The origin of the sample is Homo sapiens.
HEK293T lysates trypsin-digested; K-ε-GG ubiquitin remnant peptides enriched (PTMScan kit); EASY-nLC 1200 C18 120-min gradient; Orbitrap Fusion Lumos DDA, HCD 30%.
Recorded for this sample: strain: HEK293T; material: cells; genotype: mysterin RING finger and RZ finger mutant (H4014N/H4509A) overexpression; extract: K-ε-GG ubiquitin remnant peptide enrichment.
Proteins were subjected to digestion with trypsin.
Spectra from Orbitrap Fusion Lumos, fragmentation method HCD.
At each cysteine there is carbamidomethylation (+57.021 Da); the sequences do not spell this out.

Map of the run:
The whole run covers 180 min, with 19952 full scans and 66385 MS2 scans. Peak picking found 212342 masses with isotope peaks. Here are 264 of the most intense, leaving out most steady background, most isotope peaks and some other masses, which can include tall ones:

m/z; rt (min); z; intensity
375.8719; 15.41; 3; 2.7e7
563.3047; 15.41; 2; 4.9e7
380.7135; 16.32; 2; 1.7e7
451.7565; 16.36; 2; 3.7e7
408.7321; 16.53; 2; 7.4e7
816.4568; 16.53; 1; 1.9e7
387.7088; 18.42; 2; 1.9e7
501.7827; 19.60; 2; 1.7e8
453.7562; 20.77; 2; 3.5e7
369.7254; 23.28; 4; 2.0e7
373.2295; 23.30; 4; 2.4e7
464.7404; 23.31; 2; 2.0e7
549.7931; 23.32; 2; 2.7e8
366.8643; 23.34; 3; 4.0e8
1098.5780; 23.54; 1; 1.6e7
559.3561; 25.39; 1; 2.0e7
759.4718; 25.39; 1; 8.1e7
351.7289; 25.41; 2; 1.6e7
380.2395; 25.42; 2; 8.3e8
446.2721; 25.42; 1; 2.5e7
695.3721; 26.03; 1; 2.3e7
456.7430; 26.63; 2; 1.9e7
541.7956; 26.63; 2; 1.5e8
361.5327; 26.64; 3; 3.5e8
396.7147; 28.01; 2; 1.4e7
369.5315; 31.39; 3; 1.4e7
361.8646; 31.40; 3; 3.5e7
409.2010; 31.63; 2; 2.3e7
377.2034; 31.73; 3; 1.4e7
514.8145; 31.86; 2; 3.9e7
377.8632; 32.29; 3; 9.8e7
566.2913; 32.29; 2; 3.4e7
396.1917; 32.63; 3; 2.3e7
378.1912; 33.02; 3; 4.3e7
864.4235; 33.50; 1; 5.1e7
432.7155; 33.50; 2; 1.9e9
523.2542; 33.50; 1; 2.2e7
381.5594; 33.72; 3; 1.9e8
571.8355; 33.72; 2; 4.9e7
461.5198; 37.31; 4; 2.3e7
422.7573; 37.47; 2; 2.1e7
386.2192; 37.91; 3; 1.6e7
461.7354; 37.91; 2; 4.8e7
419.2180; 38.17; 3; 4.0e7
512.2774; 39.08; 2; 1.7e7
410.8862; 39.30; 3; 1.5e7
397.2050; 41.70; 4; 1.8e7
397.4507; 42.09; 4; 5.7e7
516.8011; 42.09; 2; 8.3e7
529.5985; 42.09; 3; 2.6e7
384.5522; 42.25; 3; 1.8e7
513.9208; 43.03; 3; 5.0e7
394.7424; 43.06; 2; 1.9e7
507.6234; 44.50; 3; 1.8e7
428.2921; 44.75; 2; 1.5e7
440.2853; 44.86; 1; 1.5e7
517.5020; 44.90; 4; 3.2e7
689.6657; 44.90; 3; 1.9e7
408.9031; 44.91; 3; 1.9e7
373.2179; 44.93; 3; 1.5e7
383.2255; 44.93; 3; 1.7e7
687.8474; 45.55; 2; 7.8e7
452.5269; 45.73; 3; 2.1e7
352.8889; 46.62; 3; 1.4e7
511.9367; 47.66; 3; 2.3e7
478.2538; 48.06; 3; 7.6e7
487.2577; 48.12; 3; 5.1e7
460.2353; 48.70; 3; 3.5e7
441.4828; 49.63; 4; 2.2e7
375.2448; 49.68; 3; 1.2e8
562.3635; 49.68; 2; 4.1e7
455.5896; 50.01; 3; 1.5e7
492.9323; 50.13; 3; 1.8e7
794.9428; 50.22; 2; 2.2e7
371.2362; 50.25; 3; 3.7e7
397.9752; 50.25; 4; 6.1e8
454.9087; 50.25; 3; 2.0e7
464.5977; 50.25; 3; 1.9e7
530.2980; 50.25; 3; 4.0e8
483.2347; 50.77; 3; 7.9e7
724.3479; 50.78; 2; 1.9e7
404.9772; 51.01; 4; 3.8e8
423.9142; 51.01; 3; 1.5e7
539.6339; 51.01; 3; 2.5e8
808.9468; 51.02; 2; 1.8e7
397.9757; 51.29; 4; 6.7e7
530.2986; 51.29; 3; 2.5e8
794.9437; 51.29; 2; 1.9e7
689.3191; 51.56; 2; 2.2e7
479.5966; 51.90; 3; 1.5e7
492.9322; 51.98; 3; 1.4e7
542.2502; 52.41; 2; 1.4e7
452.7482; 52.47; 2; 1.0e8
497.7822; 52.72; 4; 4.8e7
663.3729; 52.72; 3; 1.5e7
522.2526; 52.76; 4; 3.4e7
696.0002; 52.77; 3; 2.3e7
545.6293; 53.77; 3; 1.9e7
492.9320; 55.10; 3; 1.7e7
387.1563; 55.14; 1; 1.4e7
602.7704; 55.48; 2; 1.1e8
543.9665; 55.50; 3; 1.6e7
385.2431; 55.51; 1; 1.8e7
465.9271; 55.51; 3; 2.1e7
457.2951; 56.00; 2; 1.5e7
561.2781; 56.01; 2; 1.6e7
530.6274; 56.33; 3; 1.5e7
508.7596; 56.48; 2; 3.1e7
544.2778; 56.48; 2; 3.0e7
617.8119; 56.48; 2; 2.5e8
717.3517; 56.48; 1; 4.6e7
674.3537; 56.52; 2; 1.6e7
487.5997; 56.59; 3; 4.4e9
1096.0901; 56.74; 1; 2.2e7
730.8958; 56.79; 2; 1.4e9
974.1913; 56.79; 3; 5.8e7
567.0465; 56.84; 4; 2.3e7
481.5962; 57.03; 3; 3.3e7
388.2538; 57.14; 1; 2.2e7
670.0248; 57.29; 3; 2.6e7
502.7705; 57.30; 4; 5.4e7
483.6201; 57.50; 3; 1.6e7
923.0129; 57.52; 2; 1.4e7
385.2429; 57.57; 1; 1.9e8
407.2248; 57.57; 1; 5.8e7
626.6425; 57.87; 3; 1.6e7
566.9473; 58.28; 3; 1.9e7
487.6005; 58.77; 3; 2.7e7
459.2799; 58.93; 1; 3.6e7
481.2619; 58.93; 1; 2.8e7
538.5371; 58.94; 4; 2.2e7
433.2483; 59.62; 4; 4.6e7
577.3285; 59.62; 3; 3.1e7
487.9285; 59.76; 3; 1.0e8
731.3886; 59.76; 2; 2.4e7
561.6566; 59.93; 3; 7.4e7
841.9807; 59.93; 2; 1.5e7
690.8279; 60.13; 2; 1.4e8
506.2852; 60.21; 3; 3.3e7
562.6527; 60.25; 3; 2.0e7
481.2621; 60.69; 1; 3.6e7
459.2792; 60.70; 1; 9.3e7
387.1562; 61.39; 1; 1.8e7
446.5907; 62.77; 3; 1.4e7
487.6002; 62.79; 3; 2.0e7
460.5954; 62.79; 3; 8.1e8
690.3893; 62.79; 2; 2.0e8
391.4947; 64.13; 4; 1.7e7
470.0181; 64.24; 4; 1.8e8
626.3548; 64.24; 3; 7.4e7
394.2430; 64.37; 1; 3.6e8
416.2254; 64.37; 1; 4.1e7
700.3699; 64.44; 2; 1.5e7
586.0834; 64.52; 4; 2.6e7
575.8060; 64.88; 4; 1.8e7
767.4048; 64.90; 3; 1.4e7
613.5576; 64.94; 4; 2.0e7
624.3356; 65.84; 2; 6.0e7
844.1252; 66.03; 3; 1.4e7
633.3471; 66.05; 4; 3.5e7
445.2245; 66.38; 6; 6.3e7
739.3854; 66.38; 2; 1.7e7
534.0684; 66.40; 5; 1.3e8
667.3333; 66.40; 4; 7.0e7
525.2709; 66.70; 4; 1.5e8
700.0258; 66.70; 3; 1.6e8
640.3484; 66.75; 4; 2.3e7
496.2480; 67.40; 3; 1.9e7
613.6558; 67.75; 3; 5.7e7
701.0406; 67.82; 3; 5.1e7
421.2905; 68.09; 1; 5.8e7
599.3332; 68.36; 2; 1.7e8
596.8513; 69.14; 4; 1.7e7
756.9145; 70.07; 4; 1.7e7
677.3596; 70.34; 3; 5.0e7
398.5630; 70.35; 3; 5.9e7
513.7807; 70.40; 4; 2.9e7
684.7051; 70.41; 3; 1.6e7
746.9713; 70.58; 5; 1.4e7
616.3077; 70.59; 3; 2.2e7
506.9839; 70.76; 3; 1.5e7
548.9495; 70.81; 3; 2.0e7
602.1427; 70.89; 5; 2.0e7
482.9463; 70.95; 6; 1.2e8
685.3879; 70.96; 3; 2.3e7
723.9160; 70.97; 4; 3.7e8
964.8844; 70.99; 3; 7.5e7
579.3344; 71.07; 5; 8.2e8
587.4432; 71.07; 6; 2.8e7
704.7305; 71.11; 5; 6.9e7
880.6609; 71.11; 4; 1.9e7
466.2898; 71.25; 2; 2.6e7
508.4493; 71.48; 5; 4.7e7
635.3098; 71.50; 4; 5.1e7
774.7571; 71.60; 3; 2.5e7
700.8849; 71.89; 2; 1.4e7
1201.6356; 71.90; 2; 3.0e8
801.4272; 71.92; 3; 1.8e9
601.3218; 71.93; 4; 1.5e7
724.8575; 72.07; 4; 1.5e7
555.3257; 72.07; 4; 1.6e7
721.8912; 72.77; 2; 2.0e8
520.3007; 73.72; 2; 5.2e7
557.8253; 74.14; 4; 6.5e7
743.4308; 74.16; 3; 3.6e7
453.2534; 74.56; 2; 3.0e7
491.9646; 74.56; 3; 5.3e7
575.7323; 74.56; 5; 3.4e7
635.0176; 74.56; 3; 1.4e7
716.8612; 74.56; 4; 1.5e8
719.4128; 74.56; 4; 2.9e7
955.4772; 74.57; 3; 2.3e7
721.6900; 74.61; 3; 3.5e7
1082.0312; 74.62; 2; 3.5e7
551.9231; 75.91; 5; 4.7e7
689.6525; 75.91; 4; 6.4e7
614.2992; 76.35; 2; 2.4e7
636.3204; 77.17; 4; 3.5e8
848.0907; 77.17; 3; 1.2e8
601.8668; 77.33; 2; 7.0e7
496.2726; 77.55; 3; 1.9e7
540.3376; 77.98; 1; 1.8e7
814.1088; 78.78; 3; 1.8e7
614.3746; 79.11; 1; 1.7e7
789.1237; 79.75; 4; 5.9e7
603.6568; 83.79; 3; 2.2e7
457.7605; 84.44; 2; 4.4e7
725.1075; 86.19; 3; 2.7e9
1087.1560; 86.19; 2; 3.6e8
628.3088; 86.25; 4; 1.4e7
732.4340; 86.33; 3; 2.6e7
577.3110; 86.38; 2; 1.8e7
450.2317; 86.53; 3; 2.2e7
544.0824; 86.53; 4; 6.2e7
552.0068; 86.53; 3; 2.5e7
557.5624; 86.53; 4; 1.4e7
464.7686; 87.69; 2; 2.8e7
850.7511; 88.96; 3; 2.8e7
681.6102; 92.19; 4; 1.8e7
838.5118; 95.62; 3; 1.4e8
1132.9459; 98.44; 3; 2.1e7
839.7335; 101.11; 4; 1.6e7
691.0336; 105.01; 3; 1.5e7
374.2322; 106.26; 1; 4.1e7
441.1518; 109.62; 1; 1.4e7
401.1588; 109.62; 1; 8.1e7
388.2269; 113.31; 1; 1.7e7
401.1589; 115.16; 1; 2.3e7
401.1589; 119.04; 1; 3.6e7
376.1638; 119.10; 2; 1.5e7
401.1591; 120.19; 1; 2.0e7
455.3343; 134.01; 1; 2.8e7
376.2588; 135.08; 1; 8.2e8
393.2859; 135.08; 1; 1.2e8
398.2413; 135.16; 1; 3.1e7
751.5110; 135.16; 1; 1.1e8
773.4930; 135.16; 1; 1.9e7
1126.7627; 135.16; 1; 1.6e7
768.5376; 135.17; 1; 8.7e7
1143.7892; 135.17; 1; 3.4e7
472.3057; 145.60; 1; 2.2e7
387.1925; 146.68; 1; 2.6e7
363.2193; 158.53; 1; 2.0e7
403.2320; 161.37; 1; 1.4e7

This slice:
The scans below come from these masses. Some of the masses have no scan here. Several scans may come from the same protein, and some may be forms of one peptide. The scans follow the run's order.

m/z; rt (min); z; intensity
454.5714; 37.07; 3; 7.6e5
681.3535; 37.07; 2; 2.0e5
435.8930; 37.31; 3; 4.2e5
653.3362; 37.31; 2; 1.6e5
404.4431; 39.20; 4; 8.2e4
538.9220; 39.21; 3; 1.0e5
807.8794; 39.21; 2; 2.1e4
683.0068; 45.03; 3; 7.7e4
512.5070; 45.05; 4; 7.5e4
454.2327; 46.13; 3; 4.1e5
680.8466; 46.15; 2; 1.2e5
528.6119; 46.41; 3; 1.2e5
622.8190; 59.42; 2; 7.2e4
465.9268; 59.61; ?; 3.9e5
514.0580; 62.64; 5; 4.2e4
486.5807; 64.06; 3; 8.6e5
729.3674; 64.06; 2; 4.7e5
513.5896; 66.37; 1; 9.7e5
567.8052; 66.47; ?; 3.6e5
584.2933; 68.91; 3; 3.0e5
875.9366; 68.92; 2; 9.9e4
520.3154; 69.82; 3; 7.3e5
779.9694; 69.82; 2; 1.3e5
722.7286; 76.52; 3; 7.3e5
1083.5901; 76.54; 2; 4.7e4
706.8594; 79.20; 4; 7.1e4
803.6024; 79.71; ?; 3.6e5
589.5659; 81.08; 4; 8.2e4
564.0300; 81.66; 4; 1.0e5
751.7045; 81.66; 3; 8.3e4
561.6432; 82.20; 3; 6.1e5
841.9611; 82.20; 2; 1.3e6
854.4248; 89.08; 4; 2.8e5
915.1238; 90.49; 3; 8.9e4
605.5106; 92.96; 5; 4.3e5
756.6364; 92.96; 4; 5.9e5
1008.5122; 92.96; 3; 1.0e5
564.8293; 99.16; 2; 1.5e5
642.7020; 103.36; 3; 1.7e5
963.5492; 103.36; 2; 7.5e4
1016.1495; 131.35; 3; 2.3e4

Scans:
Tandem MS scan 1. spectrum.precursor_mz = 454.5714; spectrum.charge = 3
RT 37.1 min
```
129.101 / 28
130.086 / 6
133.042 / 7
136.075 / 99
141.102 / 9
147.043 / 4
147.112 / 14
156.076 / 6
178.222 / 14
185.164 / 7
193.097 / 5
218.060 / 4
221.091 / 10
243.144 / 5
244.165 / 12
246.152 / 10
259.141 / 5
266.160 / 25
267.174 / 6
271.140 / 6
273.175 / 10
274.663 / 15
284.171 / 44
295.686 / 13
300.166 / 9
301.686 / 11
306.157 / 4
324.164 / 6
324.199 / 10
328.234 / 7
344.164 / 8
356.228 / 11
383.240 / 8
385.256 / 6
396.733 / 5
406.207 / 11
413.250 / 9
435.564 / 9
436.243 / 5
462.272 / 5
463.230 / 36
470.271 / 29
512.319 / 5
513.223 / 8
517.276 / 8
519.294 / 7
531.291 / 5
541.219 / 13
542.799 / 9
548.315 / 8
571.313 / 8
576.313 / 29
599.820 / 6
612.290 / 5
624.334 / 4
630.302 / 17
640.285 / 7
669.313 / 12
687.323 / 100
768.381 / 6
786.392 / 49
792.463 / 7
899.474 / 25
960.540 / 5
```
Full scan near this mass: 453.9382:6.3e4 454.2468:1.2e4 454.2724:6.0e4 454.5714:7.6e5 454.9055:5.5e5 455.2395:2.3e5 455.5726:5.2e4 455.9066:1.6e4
Top candidate: YGK[GG]IVGCSVHK
Posterior probability: 99%
From: Heterogeneous nuclear ribonucleoproteins C1/C2 (HNRNPC, P07910) (or a close relative)
Assignments:
- y6, 687.32
- imm. Y, 136.08
- y7, 786.39
- y2, 284.17
- b3, 463.23
- y4, 470.27
- b4, 576.31
- y1-H2O, 129.10
- y8, 899.47
- y2-H2O, 266.16
- y5, 630.30
- y1, 147.11
- y6-H2O, 669.31
- K[GG]I internal, 356.23
- b2, 221.09
- GK[GG] internal, 300.17
- GK[GG]I internal, 413.25
- y9 2+, 571.31
- a4, 548.32
- y3, 383.24
- y6 2+, 344.16
- imm. C(cam), 133.04
- K[GG]I-CO internal, 328.23
- y7-H2O, 768.38
- y10 2+, 599.82
- y1-NH3, 130.09
- SVH internal, 324.16
- y5-H2O, 612.29
- a2, 193.10
- GK[GG]IV internal, 512.32
- SVH-H2O internal, 306.16
- GC internal, 218.06

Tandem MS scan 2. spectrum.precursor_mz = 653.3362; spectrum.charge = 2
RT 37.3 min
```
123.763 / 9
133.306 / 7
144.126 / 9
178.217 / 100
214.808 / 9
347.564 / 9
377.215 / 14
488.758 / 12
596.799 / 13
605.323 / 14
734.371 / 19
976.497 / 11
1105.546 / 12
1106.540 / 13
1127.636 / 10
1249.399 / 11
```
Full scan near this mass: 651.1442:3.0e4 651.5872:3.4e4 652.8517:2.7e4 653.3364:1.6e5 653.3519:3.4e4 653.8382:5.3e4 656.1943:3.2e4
Top candidate: ISEK[GG]EEVTTR
Posterior probability: 99%
From: Lamin-B2 (LMNB2, Q03252)
Assignments:
- y6, 734.37
- y3, 377.22
- y5, 605.32
- y9 2+, 596.80
- y8, 1105.55
- y7 2+, 488.76
- y7, 976.50

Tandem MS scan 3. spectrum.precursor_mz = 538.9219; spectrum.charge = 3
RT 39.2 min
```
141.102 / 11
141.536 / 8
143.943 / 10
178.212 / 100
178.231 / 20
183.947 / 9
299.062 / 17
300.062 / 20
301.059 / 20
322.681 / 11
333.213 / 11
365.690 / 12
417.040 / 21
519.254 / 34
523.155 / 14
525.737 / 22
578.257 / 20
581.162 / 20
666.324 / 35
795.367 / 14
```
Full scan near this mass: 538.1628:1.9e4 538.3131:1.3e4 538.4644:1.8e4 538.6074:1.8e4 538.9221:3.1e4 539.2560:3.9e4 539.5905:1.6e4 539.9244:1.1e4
Top candidate: ERYEK[GG]EFSQER
Posterior probability: 90%
From: Palmitoyltransferase ZDHHC20 (ZDHHC20, Q5W0Z9)
Assignments:
- y5, 666.32
- y4, 519.25
- b4, 578.26
- y6, 795.37

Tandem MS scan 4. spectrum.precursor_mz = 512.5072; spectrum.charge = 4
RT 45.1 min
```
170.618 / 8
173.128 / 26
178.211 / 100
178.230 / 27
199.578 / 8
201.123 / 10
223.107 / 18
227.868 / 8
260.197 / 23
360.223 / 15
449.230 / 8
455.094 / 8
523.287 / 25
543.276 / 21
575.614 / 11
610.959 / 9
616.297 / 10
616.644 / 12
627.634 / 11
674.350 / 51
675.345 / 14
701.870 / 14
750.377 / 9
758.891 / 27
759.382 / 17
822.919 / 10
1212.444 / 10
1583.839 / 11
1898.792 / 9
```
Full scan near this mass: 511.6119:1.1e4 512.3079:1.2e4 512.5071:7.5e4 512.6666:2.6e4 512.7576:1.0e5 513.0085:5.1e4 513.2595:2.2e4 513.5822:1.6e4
Top candidate: LSSDQNDK[GG]AASAAREELK
Posterior probability: 90%
From: Lamin-B2 (LMNB2, Q03252)
Assignments:
- y13 2+, 758.89
- a2, 173.13
- y10 2+, 523.29
- y2, 260.20
- y12 2+, 701.87
- b2, 201.12
- y16 3+, 616.30
- y14 2+, 822.92
- y13-NH3 2+, 750.38

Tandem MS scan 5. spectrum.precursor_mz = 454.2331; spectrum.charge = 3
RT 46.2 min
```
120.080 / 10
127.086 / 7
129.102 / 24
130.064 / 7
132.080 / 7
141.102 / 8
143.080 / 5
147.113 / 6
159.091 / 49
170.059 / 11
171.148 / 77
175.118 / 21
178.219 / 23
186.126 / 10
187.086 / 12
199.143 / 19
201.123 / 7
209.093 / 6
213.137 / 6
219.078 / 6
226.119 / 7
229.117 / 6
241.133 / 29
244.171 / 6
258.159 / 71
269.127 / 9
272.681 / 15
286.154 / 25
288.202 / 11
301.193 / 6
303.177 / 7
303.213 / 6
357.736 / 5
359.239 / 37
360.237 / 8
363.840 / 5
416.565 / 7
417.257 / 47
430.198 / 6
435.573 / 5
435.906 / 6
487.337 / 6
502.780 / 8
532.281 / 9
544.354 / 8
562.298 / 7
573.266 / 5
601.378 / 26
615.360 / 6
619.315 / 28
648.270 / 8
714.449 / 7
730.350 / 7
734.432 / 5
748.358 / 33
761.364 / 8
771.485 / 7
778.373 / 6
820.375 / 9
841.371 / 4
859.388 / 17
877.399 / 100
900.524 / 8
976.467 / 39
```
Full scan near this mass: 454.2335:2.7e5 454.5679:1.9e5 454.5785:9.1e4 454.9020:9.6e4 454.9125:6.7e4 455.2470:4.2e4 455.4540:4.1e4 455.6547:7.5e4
Top candidate: VVWVEESDK[GG]R
Posterior probability: 99%
From: ATP-dependent RNA helicase DDX3X (DDX3X, O00571)
Assignments:
- y6, 877.40
- a2, 171.15
- VW-CO internal, 258.16
- imm. W, 159.09
- y2, 417.26
- y7, 976.47
- y5, 748.36
- y4, 619.32
- VW internal, 286.15
- y1, 175.12
- b2, 199.14
- y6-H2O, 859.39
- y3, 532.28
- y5-H2O, 730.35
- VE-CO internal, 201.12
- VE internal, 229.12
- y6-H2O 2+, 430.20
- y8-NH3 2+, 573.27

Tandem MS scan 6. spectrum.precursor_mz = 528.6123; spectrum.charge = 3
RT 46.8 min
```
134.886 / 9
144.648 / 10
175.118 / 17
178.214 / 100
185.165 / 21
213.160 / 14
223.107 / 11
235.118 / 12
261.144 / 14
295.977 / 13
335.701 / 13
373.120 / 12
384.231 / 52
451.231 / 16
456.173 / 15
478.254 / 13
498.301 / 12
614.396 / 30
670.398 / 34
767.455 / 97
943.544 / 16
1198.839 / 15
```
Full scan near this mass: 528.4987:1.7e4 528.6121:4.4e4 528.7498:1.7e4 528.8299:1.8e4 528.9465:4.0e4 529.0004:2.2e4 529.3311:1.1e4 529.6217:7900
Top candidate: IVEQDTMPPK[GG]GVR
Posterior probability: 90%
From: ATP-dependent RNA helicase DDX3X (DDX3X, O00571) (or a close relative)
Assignments:
- y6, 767.46
- y6 2+, 384.23
- y5, 670.40
- a2, 185.17
- y1, 175.12
- b2, 213.16
- y5 2+, 335.70

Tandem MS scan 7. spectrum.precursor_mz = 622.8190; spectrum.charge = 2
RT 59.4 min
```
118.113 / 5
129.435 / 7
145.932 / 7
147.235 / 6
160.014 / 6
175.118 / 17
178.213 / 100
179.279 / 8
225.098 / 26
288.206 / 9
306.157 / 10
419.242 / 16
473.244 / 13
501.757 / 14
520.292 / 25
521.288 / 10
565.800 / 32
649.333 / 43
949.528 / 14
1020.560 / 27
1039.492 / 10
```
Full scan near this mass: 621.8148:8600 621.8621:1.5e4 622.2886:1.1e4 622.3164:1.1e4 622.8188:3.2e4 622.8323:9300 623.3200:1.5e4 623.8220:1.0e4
Top candidate: [Gln->pyro-Glu]-QLEK[GG]ETLMR
Posterior probability: 99%
From: Lamin-B2 (LMNB2, Q03252)
Assignments:
- y5, 649.33
- y4, 520.29
- y1, 175.12
- y3, 419.24
- y7-H2O 2+, 501.76
- y2, 306.16

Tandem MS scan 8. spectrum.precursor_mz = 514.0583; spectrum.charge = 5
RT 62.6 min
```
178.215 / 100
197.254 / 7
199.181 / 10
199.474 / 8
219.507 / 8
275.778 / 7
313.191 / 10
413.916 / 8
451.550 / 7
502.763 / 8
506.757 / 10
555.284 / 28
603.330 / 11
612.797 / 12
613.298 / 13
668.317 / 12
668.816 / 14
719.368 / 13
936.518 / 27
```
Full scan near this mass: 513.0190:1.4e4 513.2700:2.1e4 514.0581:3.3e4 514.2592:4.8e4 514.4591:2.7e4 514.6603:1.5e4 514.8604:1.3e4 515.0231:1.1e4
Top candidate: ILAHLTGTEFMQDPDEEHLK[GG]K
Posterior probability: 80%
Lower-ranked matches: ILAHLTGTEFMQDPDEEHLKK[GG], 10%
The site of the modification is ambiguous.
From: PDZ and LIM domain protein 7 (PDLIM7, Q9NR12)
Assignments (best match):
- y8 2+, 555.28
- b9, 936.52
- y10-NH3 2+ 13C, 668.82
- y9 2+ 13C, 613.30
- y10-NH3 2+, 668.32
- y9 2+, 612.80
- a2, 199.18
- y7 2+, 506.76
- y10 3+, 451.55

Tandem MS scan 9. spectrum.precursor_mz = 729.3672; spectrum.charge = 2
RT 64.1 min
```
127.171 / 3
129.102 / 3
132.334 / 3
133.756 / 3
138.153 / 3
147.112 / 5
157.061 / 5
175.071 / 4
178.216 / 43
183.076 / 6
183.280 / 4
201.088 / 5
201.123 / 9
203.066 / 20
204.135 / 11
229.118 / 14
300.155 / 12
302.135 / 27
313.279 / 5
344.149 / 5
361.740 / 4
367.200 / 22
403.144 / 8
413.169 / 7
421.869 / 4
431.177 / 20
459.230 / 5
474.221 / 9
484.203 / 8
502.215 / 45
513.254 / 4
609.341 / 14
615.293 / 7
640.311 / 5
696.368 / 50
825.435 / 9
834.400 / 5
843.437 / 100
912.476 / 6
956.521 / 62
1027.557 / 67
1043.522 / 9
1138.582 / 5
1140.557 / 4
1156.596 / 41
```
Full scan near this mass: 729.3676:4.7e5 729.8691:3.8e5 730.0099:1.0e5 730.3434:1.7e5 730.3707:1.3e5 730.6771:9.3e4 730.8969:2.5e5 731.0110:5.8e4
Top candidate: SDVEAIFSK[GG]YGK
Posterior probability: 99%
From: Heterogeneous nuclear ribonucleoproteins C1/C2 (HNRNPC, P07910) (or a close relative)
Assignments:
- y6, 843.44
- y8, 1027.56
- y7, 956.52
- y5, 696.37
- b5, 502.22
- y9, 1156.60
- b3, 302.14
- y3, 367.20
- b2, 203.07
- b4, 431.18
- y4, 609.34
- VE internal, 229.12
- VEA internal, 300.16
- y2, 204.14
- VE-CO internal, 201.12
- a5, 474.22
- b5-H2O, 484.20
- b4-H2O, 413.17
- b6, 615.29
- EA-H2O internal, 183.08
- y1, 147.11
- y9-H2O, 1138.58
- FSK[GG]Y internal, 640.31
- EA internal, 201.09
- a2, 175.07
- y1-H2O, 129.10

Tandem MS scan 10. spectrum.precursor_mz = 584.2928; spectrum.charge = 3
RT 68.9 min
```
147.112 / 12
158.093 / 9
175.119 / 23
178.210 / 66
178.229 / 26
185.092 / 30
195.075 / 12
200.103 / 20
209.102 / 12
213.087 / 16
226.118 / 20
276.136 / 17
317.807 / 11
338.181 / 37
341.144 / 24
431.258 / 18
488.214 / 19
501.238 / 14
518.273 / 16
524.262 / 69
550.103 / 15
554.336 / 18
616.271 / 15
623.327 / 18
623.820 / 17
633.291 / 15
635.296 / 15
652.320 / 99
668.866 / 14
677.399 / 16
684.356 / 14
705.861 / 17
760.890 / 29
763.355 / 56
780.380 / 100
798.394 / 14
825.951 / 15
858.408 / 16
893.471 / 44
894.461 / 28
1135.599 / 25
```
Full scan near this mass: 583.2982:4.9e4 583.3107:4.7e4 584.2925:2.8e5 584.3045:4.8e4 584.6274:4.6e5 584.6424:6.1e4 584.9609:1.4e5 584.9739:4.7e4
Top candidate: DPQFQK[GG]LQQWYR
Posterior probability: 99%
From: Glucose-6-phosphate isomerase (GPI, P06744)
Assignments:
- y5, 780.38
- y4, 652.32
- y3, 524.26
- y5-NH3, 763.36
- y6, 893.47
- y2, 338.18
- a2, 185.09
- y7, 1135.60
- b3, 341.14
- y1, 175.12
- PQ internal, 226.12
- b4, 488.21
- y9 2+, 705.86
- y8-NH3 2+, 623.82
- QF internal, 276.14
- b2, 213.09
- b6, 858.41
- FQK[GG] internal, 518.27
- b5, 616.27
- y4-NH3, 635.30
- b2-H2O, 195.08
- y1-NH3, 158.09

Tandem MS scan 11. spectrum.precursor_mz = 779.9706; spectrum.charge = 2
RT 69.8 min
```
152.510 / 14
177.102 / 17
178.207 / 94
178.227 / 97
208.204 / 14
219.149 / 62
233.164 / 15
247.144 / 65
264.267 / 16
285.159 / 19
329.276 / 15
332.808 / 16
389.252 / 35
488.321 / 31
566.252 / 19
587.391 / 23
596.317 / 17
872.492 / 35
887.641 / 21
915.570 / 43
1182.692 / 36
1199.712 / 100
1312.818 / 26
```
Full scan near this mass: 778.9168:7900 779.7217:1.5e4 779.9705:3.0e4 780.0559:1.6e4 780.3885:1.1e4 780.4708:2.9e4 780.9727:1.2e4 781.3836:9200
Top candidate: VFIGNLNTLVVK[GG]K
Posterior probability: 85%
Lower-ranked matches: VFIGNLNTLVVKK[GG], 10%
The site of the modification is ambiguous.
From: Heterogeneous nuclear ribonucleoproteins C1/C2 (HNRNPC, P07910) (or a close relative)
Assignments (best match):
- y10, 1199.71
- b2, 247.14
- a2, 219.15
- y7, 915.57
- y10-NH3, 1182.69
- y2, 389.25
- y3, 488.32
- y11, 1312.82
- y4, 587.39
- IGN internal, 285.16

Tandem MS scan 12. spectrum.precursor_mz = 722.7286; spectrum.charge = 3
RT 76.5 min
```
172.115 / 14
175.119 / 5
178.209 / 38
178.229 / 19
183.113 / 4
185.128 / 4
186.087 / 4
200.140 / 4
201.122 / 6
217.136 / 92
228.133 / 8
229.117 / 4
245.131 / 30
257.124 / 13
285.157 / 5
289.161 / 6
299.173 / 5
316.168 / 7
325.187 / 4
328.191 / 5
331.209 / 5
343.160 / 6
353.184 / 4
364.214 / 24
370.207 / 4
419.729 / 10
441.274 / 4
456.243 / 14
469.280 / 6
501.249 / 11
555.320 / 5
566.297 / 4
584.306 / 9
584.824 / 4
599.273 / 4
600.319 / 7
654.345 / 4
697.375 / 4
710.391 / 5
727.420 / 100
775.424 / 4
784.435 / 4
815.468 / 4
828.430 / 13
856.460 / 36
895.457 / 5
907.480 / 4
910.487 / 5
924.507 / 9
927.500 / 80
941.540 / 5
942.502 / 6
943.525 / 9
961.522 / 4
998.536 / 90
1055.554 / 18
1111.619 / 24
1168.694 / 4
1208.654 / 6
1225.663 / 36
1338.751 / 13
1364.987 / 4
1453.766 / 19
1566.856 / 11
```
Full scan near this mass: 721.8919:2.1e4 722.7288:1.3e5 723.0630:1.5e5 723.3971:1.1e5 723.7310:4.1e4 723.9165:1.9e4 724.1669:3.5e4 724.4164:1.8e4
Top candidate: MIAGQVLDINLAAEPK[GG]VNR
Posterior probability: 99%
From: Heterogeneous nuclear ribonucleoproteins C1/C2 (HNRNPC, P07910)
Assignments:
- y5, 727.42
- a2, 217.14
- y8, 998.54
- y7, 927.50
- y6, 856.46
- y10, 1225.66
- b2, 245.13
- y9, 1111.62
- y5 2+, 364.21
- y12, 1453.77
- b10, 1055.55
- QVLD internal, 456.24
- b8, 828.43
- AGQ internal, 257.12
- y11, 1338.75
- b5, 501.25
- y13, 1566.86
- y6-H2O 2+, 419.73
- QV internal, 228.13
- b3, 316.17
- b6, 600.32
- DIN internal, 343.16
- y2, 289.16
- LD-CO internal, 201.12
- NLA internal, 299.17
- y5-NH3, 710.39
- y1, 175.12
- GQV internal, 285.16
- LD internal, 229.12
- y17 2+, 961.52
- IAGQ internal, 370.21
- IA internal, 185.13
- y13-NH3 2+, 775.42
- QV-CO internal, 200.14
- GQ internal, 186.09

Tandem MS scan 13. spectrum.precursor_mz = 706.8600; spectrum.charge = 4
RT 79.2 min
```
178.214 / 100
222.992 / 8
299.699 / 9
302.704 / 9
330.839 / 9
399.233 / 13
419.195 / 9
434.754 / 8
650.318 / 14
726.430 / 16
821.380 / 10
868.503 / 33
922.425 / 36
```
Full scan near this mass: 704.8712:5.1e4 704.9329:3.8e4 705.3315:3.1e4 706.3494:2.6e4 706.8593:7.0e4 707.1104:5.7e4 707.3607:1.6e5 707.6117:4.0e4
Top candidate: RLGALSGAAALGFASYGAHGAQFPDAYGK
Posterior probability: 60%
From: Transmembrane protein 256 (TMEM256, Q8N2U0), if the peptide is right
Assignments:
- y18 2+, 922.43
- b10, 868.50
- b8, 726.43
- y6, 650.32
- b9 2+, 399.23
- b10 2+, 434.75

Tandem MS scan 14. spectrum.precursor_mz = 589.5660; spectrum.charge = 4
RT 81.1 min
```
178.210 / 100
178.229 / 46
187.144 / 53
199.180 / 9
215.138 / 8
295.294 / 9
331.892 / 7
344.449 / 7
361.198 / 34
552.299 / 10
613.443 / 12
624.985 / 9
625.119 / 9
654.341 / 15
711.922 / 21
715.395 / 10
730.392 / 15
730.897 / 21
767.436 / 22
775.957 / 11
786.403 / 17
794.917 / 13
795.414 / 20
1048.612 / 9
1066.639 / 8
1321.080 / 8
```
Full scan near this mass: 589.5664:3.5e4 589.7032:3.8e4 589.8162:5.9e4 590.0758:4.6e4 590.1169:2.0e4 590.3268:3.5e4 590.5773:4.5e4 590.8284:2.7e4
Top candidate: [Gln->pyro-Glu]-QKVDSLLENLEK[GG]IEKEQSK
Posterior probability: 30%
Lower-ranked matches: [Gln->pyro-Glu]-QKVDSLLENLEKIEK[GG]EQSK, 25%
The site of the modification is ambiguous.
From: Heterogeneous nuclear ribonucleoproteins C1/C2 (HNRNPC, P07910) (or a close relative), if the peptide is right
Assignments (best match):
- b7, 767.44
- y11 2+ 13C, 730.90
- y12 2+ 13C, 795.41
- y12-NH3 2+, 786.40
- y11 2+, 730.39
- b6, 654.34
- y12 2+, 794.92
- y8 2+, 552.30

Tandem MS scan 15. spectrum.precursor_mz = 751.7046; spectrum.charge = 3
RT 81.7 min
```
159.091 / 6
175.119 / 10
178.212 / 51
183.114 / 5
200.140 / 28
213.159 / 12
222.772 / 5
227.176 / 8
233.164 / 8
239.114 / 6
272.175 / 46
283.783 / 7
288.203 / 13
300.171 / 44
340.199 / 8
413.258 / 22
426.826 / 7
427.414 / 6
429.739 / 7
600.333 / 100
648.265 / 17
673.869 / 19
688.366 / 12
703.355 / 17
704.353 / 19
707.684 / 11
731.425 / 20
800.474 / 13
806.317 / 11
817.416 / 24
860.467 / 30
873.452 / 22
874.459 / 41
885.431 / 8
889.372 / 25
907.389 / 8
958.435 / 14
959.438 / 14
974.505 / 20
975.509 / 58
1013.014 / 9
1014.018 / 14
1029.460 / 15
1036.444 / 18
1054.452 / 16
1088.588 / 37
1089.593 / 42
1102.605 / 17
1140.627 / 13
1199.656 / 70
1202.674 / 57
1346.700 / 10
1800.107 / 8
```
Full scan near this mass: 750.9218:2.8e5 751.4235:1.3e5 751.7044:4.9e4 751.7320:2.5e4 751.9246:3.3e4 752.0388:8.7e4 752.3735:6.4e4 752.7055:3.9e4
Top candidate: HTMMFSATFPK[GG]EIQMLAR
Posterior probability: 99%
From: ATP-dependent RNA helicase DDX3X (DDX3X, O00571) (or a close relative)
Assignments:
- y9 2+, 600.33
- y9, 1199.66
- y7, 860.47
- b8-H2O, 889.37
- y6, 731.43
- y10 2+, 673.87
- b9-H2O, 1036.44
- b5, 648.27
- y8, 1102.61
- b9, 1054.45
- y1, 175.12
- b8, 907.39
- b2, 239.11

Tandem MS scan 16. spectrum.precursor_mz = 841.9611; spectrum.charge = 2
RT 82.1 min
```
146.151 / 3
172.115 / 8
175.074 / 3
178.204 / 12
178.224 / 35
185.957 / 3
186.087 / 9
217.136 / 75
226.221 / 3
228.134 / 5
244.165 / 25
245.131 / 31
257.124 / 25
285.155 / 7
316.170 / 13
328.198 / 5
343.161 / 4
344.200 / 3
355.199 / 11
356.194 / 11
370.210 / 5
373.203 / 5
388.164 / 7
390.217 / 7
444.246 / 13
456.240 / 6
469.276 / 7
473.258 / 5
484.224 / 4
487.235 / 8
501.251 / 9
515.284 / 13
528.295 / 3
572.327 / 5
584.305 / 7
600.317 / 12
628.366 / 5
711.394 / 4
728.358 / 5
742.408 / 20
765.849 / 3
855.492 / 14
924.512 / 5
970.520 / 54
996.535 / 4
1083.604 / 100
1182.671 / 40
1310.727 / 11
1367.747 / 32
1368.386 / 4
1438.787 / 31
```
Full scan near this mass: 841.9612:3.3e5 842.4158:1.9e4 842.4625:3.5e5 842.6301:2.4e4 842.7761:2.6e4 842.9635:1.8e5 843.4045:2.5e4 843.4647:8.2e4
Compared with scan 12, the neutral mass is about 483.26 Da lighter. The peaks in common include scan 12's b2, b3, b5 and b6. Shifted by that mass: that scan's y5 to 244.17 (y2 here), y7 to 444.25 (y4 here), y8 to 515.28 (y5 here), y9 to 628.37 (y6 here), y10 to 742.41 (y7 here).
Top candidate: MIAGQVLDINLAAEPK
Posterior probability: 99%
From: Heterogeneous nuclear ribonucleoproteins C1/C2 (HNRNPC, P07910)
Assignments:
- y10, 1083.60
- a2, 217.14
- y9, 970.52
- y11, 1182.67
- y13, 1367.75
- b2, 245.13
- y14, 1438.79
- y2, 244.17
- AGQ internal, 257.12
- y7, 742.41
- y8, 855.49
- b3, 316.17
- y5, 515.28
- y4, 444.25
- b6, 600.32
- AGQV internal, 356.19
- y3-H2O, 355.20
- b5, 501.25
- GQ internal, 186.09
- GQV internal, 285.16
- IAGQ internal, 370.21
- y6, 628.37
- QV internal, 228.13
- b5-NH3, 484.22
- DIN internal, 343.16

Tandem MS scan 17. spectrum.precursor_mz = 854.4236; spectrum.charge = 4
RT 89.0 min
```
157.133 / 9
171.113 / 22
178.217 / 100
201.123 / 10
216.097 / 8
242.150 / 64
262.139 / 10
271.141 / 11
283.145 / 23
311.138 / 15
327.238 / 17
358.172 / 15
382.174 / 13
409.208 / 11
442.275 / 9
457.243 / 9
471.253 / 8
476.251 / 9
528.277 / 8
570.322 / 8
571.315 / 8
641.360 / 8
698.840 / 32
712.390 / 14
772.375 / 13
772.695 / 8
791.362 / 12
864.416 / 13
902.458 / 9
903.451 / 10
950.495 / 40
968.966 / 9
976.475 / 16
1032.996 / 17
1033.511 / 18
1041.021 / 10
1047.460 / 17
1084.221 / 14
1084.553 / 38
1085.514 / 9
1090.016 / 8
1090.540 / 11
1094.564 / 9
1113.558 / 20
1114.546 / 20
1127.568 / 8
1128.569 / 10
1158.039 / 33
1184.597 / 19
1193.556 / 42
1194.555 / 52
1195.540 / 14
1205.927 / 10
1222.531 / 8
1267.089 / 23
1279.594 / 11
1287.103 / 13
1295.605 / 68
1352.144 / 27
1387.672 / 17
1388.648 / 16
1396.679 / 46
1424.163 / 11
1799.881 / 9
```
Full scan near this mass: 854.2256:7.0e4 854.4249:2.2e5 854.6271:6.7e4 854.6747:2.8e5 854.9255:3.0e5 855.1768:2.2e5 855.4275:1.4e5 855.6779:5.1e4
Top candidate: LGALSGAAALGFASYGAHGAQFPDAYGK[GG]ELFDK
Posterior probability: 99%
From: Transmembrane protein 256 (TMEM256, Q8N2U0)
Assignments:
- y23 2+, 1295.61
- b3, 242.15
- y11, 1396.68
- y21 2+, 1193.56
- y7, 950.50
- y20 2+, 1158.04
- y11 2+, 698.84
- y24 2+, 1352.14
- y22 2+, 1267.09
- b2, 171.11
- y8, 1113.56
- y9, 1184.60
- y18 2+, 1033.00
- y25 2+, 1387.67
- b9, 712.39
- y12 2+, 772.38
- y23-NH3 2+, 1287.10
- GAAA internal, 271.14
- y3, 409.21
- LS internal, 201.12
- y2, 262.14
- y15, 1799.88
- y16 2+, 968.97
- SGA internal, 216.10
- b7, 570.32
- b8, 641.36

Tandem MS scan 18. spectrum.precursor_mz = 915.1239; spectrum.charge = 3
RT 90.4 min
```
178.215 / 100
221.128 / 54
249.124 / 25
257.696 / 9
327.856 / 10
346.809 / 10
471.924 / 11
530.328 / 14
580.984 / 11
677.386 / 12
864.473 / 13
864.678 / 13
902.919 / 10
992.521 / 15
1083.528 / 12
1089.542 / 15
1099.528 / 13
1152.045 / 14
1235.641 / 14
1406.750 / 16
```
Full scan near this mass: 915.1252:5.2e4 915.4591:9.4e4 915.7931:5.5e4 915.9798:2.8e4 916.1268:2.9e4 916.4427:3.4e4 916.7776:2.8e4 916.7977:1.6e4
Top candidate: TFTTQETITNAETAK[GG]EWFLQAAK
Posterior probability: 60%
From: Glucose-6-phosphate isomerase (GPI, P06744), if the peptide is right
Assignments:
- a2, 221.13
- b2, 249.12
- y11, 1406.75
- y8, 992.52
- y5, 530.33
- y6, 677.39

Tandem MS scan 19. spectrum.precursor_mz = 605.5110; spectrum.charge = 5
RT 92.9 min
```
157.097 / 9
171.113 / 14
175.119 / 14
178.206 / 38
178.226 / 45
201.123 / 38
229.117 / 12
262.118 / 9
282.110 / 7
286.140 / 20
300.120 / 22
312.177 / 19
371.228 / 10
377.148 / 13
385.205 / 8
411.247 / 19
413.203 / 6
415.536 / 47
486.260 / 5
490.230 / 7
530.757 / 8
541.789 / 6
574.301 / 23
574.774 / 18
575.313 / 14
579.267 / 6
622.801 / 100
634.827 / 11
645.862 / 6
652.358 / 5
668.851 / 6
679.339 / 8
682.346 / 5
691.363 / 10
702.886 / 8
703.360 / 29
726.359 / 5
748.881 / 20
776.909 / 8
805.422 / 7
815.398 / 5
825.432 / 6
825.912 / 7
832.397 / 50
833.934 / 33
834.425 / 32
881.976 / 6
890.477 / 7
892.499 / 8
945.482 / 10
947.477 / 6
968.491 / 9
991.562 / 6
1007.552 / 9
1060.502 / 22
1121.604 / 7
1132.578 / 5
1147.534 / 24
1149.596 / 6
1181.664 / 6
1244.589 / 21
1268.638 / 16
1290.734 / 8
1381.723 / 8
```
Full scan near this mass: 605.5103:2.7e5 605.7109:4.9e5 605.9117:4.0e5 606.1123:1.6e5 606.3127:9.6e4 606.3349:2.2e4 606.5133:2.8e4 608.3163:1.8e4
Top candidate: GLDISNVK[GG]HVINFDLPSDIEEYVHR
Posterior probability: 99%
From: ATP-dependent RNA helicase DDX3X (DDX3X, O00571)
Assignments:
- y10 2+, 622.80
- y6, 832.40
- y10 3+, 415.54
- IS internal, 201.12
- b14 2+, 833.93
- y5, 703.36
- y9, 1147.53
- y8, 1060.50
- PSD internal, 300.12
- y10, 1244.59
- b3, 286.14
- y2, 312.18
- y3, 411.25
- b2, 171.11
- y1, 175.12
- NFD internal, 377.15
- LD internal, 229.12
- y7, 945.48
- NF internal, 262.12
- b11, 1290.73
- b12 2+, 702.89
- y8 2+, 530.76
- y11 2+, 679.34
- b15 2+, 890.48
- INFD internal, 490.23
- PSD-H2O internal, 282.11
- DLPS internal, 413.20
- b14-NH3 2+, 825.43
- b11 2+, 645.86
- b5, 486.26
- b7-NH3, 682.35

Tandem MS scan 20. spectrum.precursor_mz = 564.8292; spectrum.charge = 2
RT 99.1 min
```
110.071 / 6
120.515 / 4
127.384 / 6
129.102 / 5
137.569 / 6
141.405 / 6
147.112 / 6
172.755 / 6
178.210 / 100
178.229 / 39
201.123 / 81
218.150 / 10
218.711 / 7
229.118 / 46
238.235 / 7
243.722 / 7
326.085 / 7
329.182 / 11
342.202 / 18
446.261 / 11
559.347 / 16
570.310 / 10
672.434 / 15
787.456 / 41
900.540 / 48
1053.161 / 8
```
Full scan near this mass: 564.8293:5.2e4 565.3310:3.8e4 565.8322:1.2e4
Top candidate: DLLDLLVEAK
Posterior probability: 99%
From: ATP-dependent RNA helicase DDX3X (DDX3X, O00571) (or a close relative)
Assignments:
- a2, 201.12
- y8, 900.54
- b2, 229.12
- y7, 787.46
- b3, 342.20
- y5, 559.35
- y6, 672.43
- y4, 446.26
- y3-H2O, 329.18
- b5, 570.31
- y2, 218.15
- y1, 147.11
- y1-H2O, 129.10

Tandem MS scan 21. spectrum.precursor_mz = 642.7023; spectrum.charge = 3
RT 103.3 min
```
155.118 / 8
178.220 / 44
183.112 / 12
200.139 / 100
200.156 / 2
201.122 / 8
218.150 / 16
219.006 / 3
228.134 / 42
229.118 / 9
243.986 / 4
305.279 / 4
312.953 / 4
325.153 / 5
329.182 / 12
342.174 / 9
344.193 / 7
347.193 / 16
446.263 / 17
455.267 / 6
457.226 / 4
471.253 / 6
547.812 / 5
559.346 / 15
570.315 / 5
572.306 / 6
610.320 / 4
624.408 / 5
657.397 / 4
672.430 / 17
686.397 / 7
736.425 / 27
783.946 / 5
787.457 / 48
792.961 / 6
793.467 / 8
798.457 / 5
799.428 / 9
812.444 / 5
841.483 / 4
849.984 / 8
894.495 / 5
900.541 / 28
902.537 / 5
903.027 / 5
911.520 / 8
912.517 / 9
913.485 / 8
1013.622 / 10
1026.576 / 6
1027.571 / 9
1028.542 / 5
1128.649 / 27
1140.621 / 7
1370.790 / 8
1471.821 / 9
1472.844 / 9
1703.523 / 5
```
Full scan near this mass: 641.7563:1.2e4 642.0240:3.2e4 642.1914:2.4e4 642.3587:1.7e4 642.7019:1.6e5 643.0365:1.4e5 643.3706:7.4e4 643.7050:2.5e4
Relative to scan 20, the neutral mass is about 797.44 Da heavier. Shared peaks include that scan's y2, y4, y5, y6, y7 and y8. Shifted by that mass: scan 20's b2 to 1026.58 (b8 here).
Top candidate: NINITK[GG]DLLDLLVEAK
Posterior probability: 99%
From: ATP-dependent RNA helicase DDX3X (DDX3X, O00571)
Assignments:
- a2, 200.14
- y7, 787.46
- b2, 228.13
- y8, 900.54
- y10, 1128.65
- y12 2+, 736.43
- y4, 446.26
- y6, 672.43
- y2, 218.15
- y3, 347.19
- y5, 559.35
- y3-H2O, 329.18
- y9, 1013.62
- DL internal, 229.12
- y12, 1471.82
- b3, 342.17
- y2-NH3, 201.12
- y11, 1370.79
- y14 2+, 849.98
- y13 2+ 13C, 793.47
- b7, 913.49
- TK[GG] internal, 344.19
- b4, 455.27
- ITK[GG]D internal, 572.31
- b8, 1026.58
- y13 2+, 792.96
- b3-NH3, 325.15
- b9 2+, 570.32
- b6, 798.46
- DLLD internal, 457.23
- y14-NH3 2+, 841.48

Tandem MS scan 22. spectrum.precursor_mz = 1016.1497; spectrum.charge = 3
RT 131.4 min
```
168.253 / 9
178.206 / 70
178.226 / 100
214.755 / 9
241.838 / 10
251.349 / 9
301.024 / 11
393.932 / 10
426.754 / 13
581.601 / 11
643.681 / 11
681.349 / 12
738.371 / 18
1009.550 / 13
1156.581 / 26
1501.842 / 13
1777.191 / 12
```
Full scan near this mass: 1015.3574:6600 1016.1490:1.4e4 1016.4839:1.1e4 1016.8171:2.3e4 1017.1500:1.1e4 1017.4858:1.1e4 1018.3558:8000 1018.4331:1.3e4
Top candidate: SGPEYASFFAVMGASAAM[Oxidation]VFSALGAAYGTAK
Posterior probability: 30%
Lower-ranked matches: SGPEYASFFAVM[Oxidation]GASAAMVFSALGAAYGTAK, 30%
The site of the modification is ambiguous.
From: V-type proton ATPase 16 kDa proteolipid subunit c (ATP6V0C, P27449), if the peptide is right
Assignments (best match):
- y12, 1156.58
- y8, 738.37
- y11, 1009.55
- y7, 681.35

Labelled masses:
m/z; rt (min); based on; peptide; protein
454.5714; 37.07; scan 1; YGK[GG]IVGCSVHK; HNRNPC (or a close relative)
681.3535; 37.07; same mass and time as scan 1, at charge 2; YGK[GG]IVGCSVHK; HNRNPC (or a close relative)
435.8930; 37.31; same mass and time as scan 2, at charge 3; ISEK[GG]EEVTTR; LMNB2
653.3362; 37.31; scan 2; ISEK[GG]EEVTTR; LMNB2
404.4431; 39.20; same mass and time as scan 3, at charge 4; ERYEK[GG]EFSQER; ZDHHC20
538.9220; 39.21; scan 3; ERYEK[GG]EFSQER; ZDHHC20
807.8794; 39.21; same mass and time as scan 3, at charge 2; ERYEK[GG]EFSQER; ZDHHC20
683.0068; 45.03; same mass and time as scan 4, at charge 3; LSSDQNDK[GG]AASAAREELK; LMNB2
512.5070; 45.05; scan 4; LSSDQNDK[GG]AASAAREELK; LMNB2
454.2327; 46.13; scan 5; VVWVEESDK[GG]R; DDX3X
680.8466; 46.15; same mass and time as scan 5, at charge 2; VVWVEESDK[GG]R; DDX3X
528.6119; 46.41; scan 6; IVEQDTMPPK[GG]GVR; DDX3X (or a close relative)
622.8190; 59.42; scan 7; [Gln->pyro-Glu]-QLEK[GG]ETLMR; LMNB2
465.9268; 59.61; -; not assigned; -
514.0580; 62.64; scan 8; ILAHLTGTEFMQDPDEEHLK[GG]K (site uncertain); PDLIM7
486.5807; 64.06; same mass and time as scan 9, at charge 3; SDVEAIFSK[GG]YGK; HNRNPC (or a close relative)
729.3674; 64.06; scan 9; SDVEAIFSK[GG]YGK; HNRNPC (or a close relative)
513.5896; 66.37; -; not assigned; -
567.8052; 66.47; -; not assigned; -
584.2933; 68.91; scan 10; DPQFQK[GG]LQQWYR; GPI
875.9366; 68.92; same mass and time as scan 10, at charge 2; DPQFQK[GG]LQQWYR; GPI
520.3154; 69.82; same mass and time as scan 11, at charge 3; VFIGNLNTLVVK[GG]K (site uncertain); HNRNPC (or a close relative)
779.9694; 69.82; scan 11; VFIGNLNTLVVK[GG]K (site uncertain); HNRNPC (or a close relative)
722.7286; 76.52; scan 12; MIAGQVLDINLAAEPK[GG]VNR; HNRNPC
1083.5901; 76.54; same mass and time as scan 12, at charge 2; MIAGQVLDINLAAEPK[GG]VNR; HNRNPC
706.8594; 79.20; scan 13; RLGALSGAAALGFASYGAHGAQFPDAYGK (uncertain); TMEM256, if the peptide is right
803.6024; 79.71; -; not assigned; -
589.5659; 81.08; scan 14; [Gln->pyro-Glu]-QKVDSLLENLEK[GG]IEKEQSK (only a guess); HNRNPC (or a close relative), if the peptide is right
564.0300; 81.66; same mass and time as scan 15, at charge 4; HTMMFSATFPK[GG]EIQMLAR; DDX3X (or a close relative)
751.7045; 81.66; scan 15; HTMMFSATFPK[GG]EIQMLAR; DDX3X (or a close relative)
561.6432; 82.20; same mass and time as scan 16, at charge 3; MIAGQVLDINLAAEPK; HNRNPC
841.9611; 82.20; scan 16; MIAGQVLDINLAAEPK; HNRNPC
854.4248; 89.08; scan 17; LGALSGAAALGFASYGAHGAQFPDAYGK[GG]ELFDK; TMEM256
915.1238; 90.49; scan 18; TFTTQETITNAETAK[GG]EWFLQAAK (uncertain); GPI, if the peptide is right
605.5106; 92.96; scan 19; GLDISNVK[GG]HVINFDLPSDIEEYVHR; DDX3X
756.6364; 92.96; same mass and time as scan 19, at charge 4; GLDISNVK[GG]HVINFDLPSDIEEYVHR; DDX3X
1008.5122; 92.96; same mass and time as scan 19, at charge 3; GLDISNVK[GG]HVINFDLPSDIEEYVHR; DDX3X
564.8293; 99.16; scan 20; DLLDLLVEAK; DDX3X (or a close relative)
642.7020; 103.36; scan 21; NINITK[GG]DLLDLLVEAK; DDX3X
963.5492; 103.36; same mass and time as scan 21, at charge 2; NINITK[GG]DLLDLLVEAK; DDX3X
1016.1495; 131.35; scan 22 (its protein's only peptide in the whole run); SGPEYASFFAVMGASAAM[Oxidation]VFSALGAAYGTAK (only a guess); ATP6V0C, if the peptide is right (rests on one peptide)

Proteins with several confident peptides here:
- Scans 1, 9, 11, 12 and 16: 5 peptides of Heterogeneous nuclear ribonucleoproteins C1/C2 (HNRNPC, P07910). These scans cover residues 18-50 and 74-92 of its 306 residues. 3 of the peptides could also come from a close relative. Scan 14 may belong here too.
- Scans 2, 4 and 7: 3 peptides of Lamin-B2 (LMNB2, Q03252). These scans cover residues 78-87, 197-205 and 291-308 of its 620 residues.
- Scans 5, 6, 15, 19, 20 and 21: 6 peptides of ATP-dependent RNA helicase DDX3X (DDX3X, O00571). These scans cover residues 364-394, 419-428, 504-528 and 549-564 of its 662 residues. 3 of the peptides could also come from a close relative.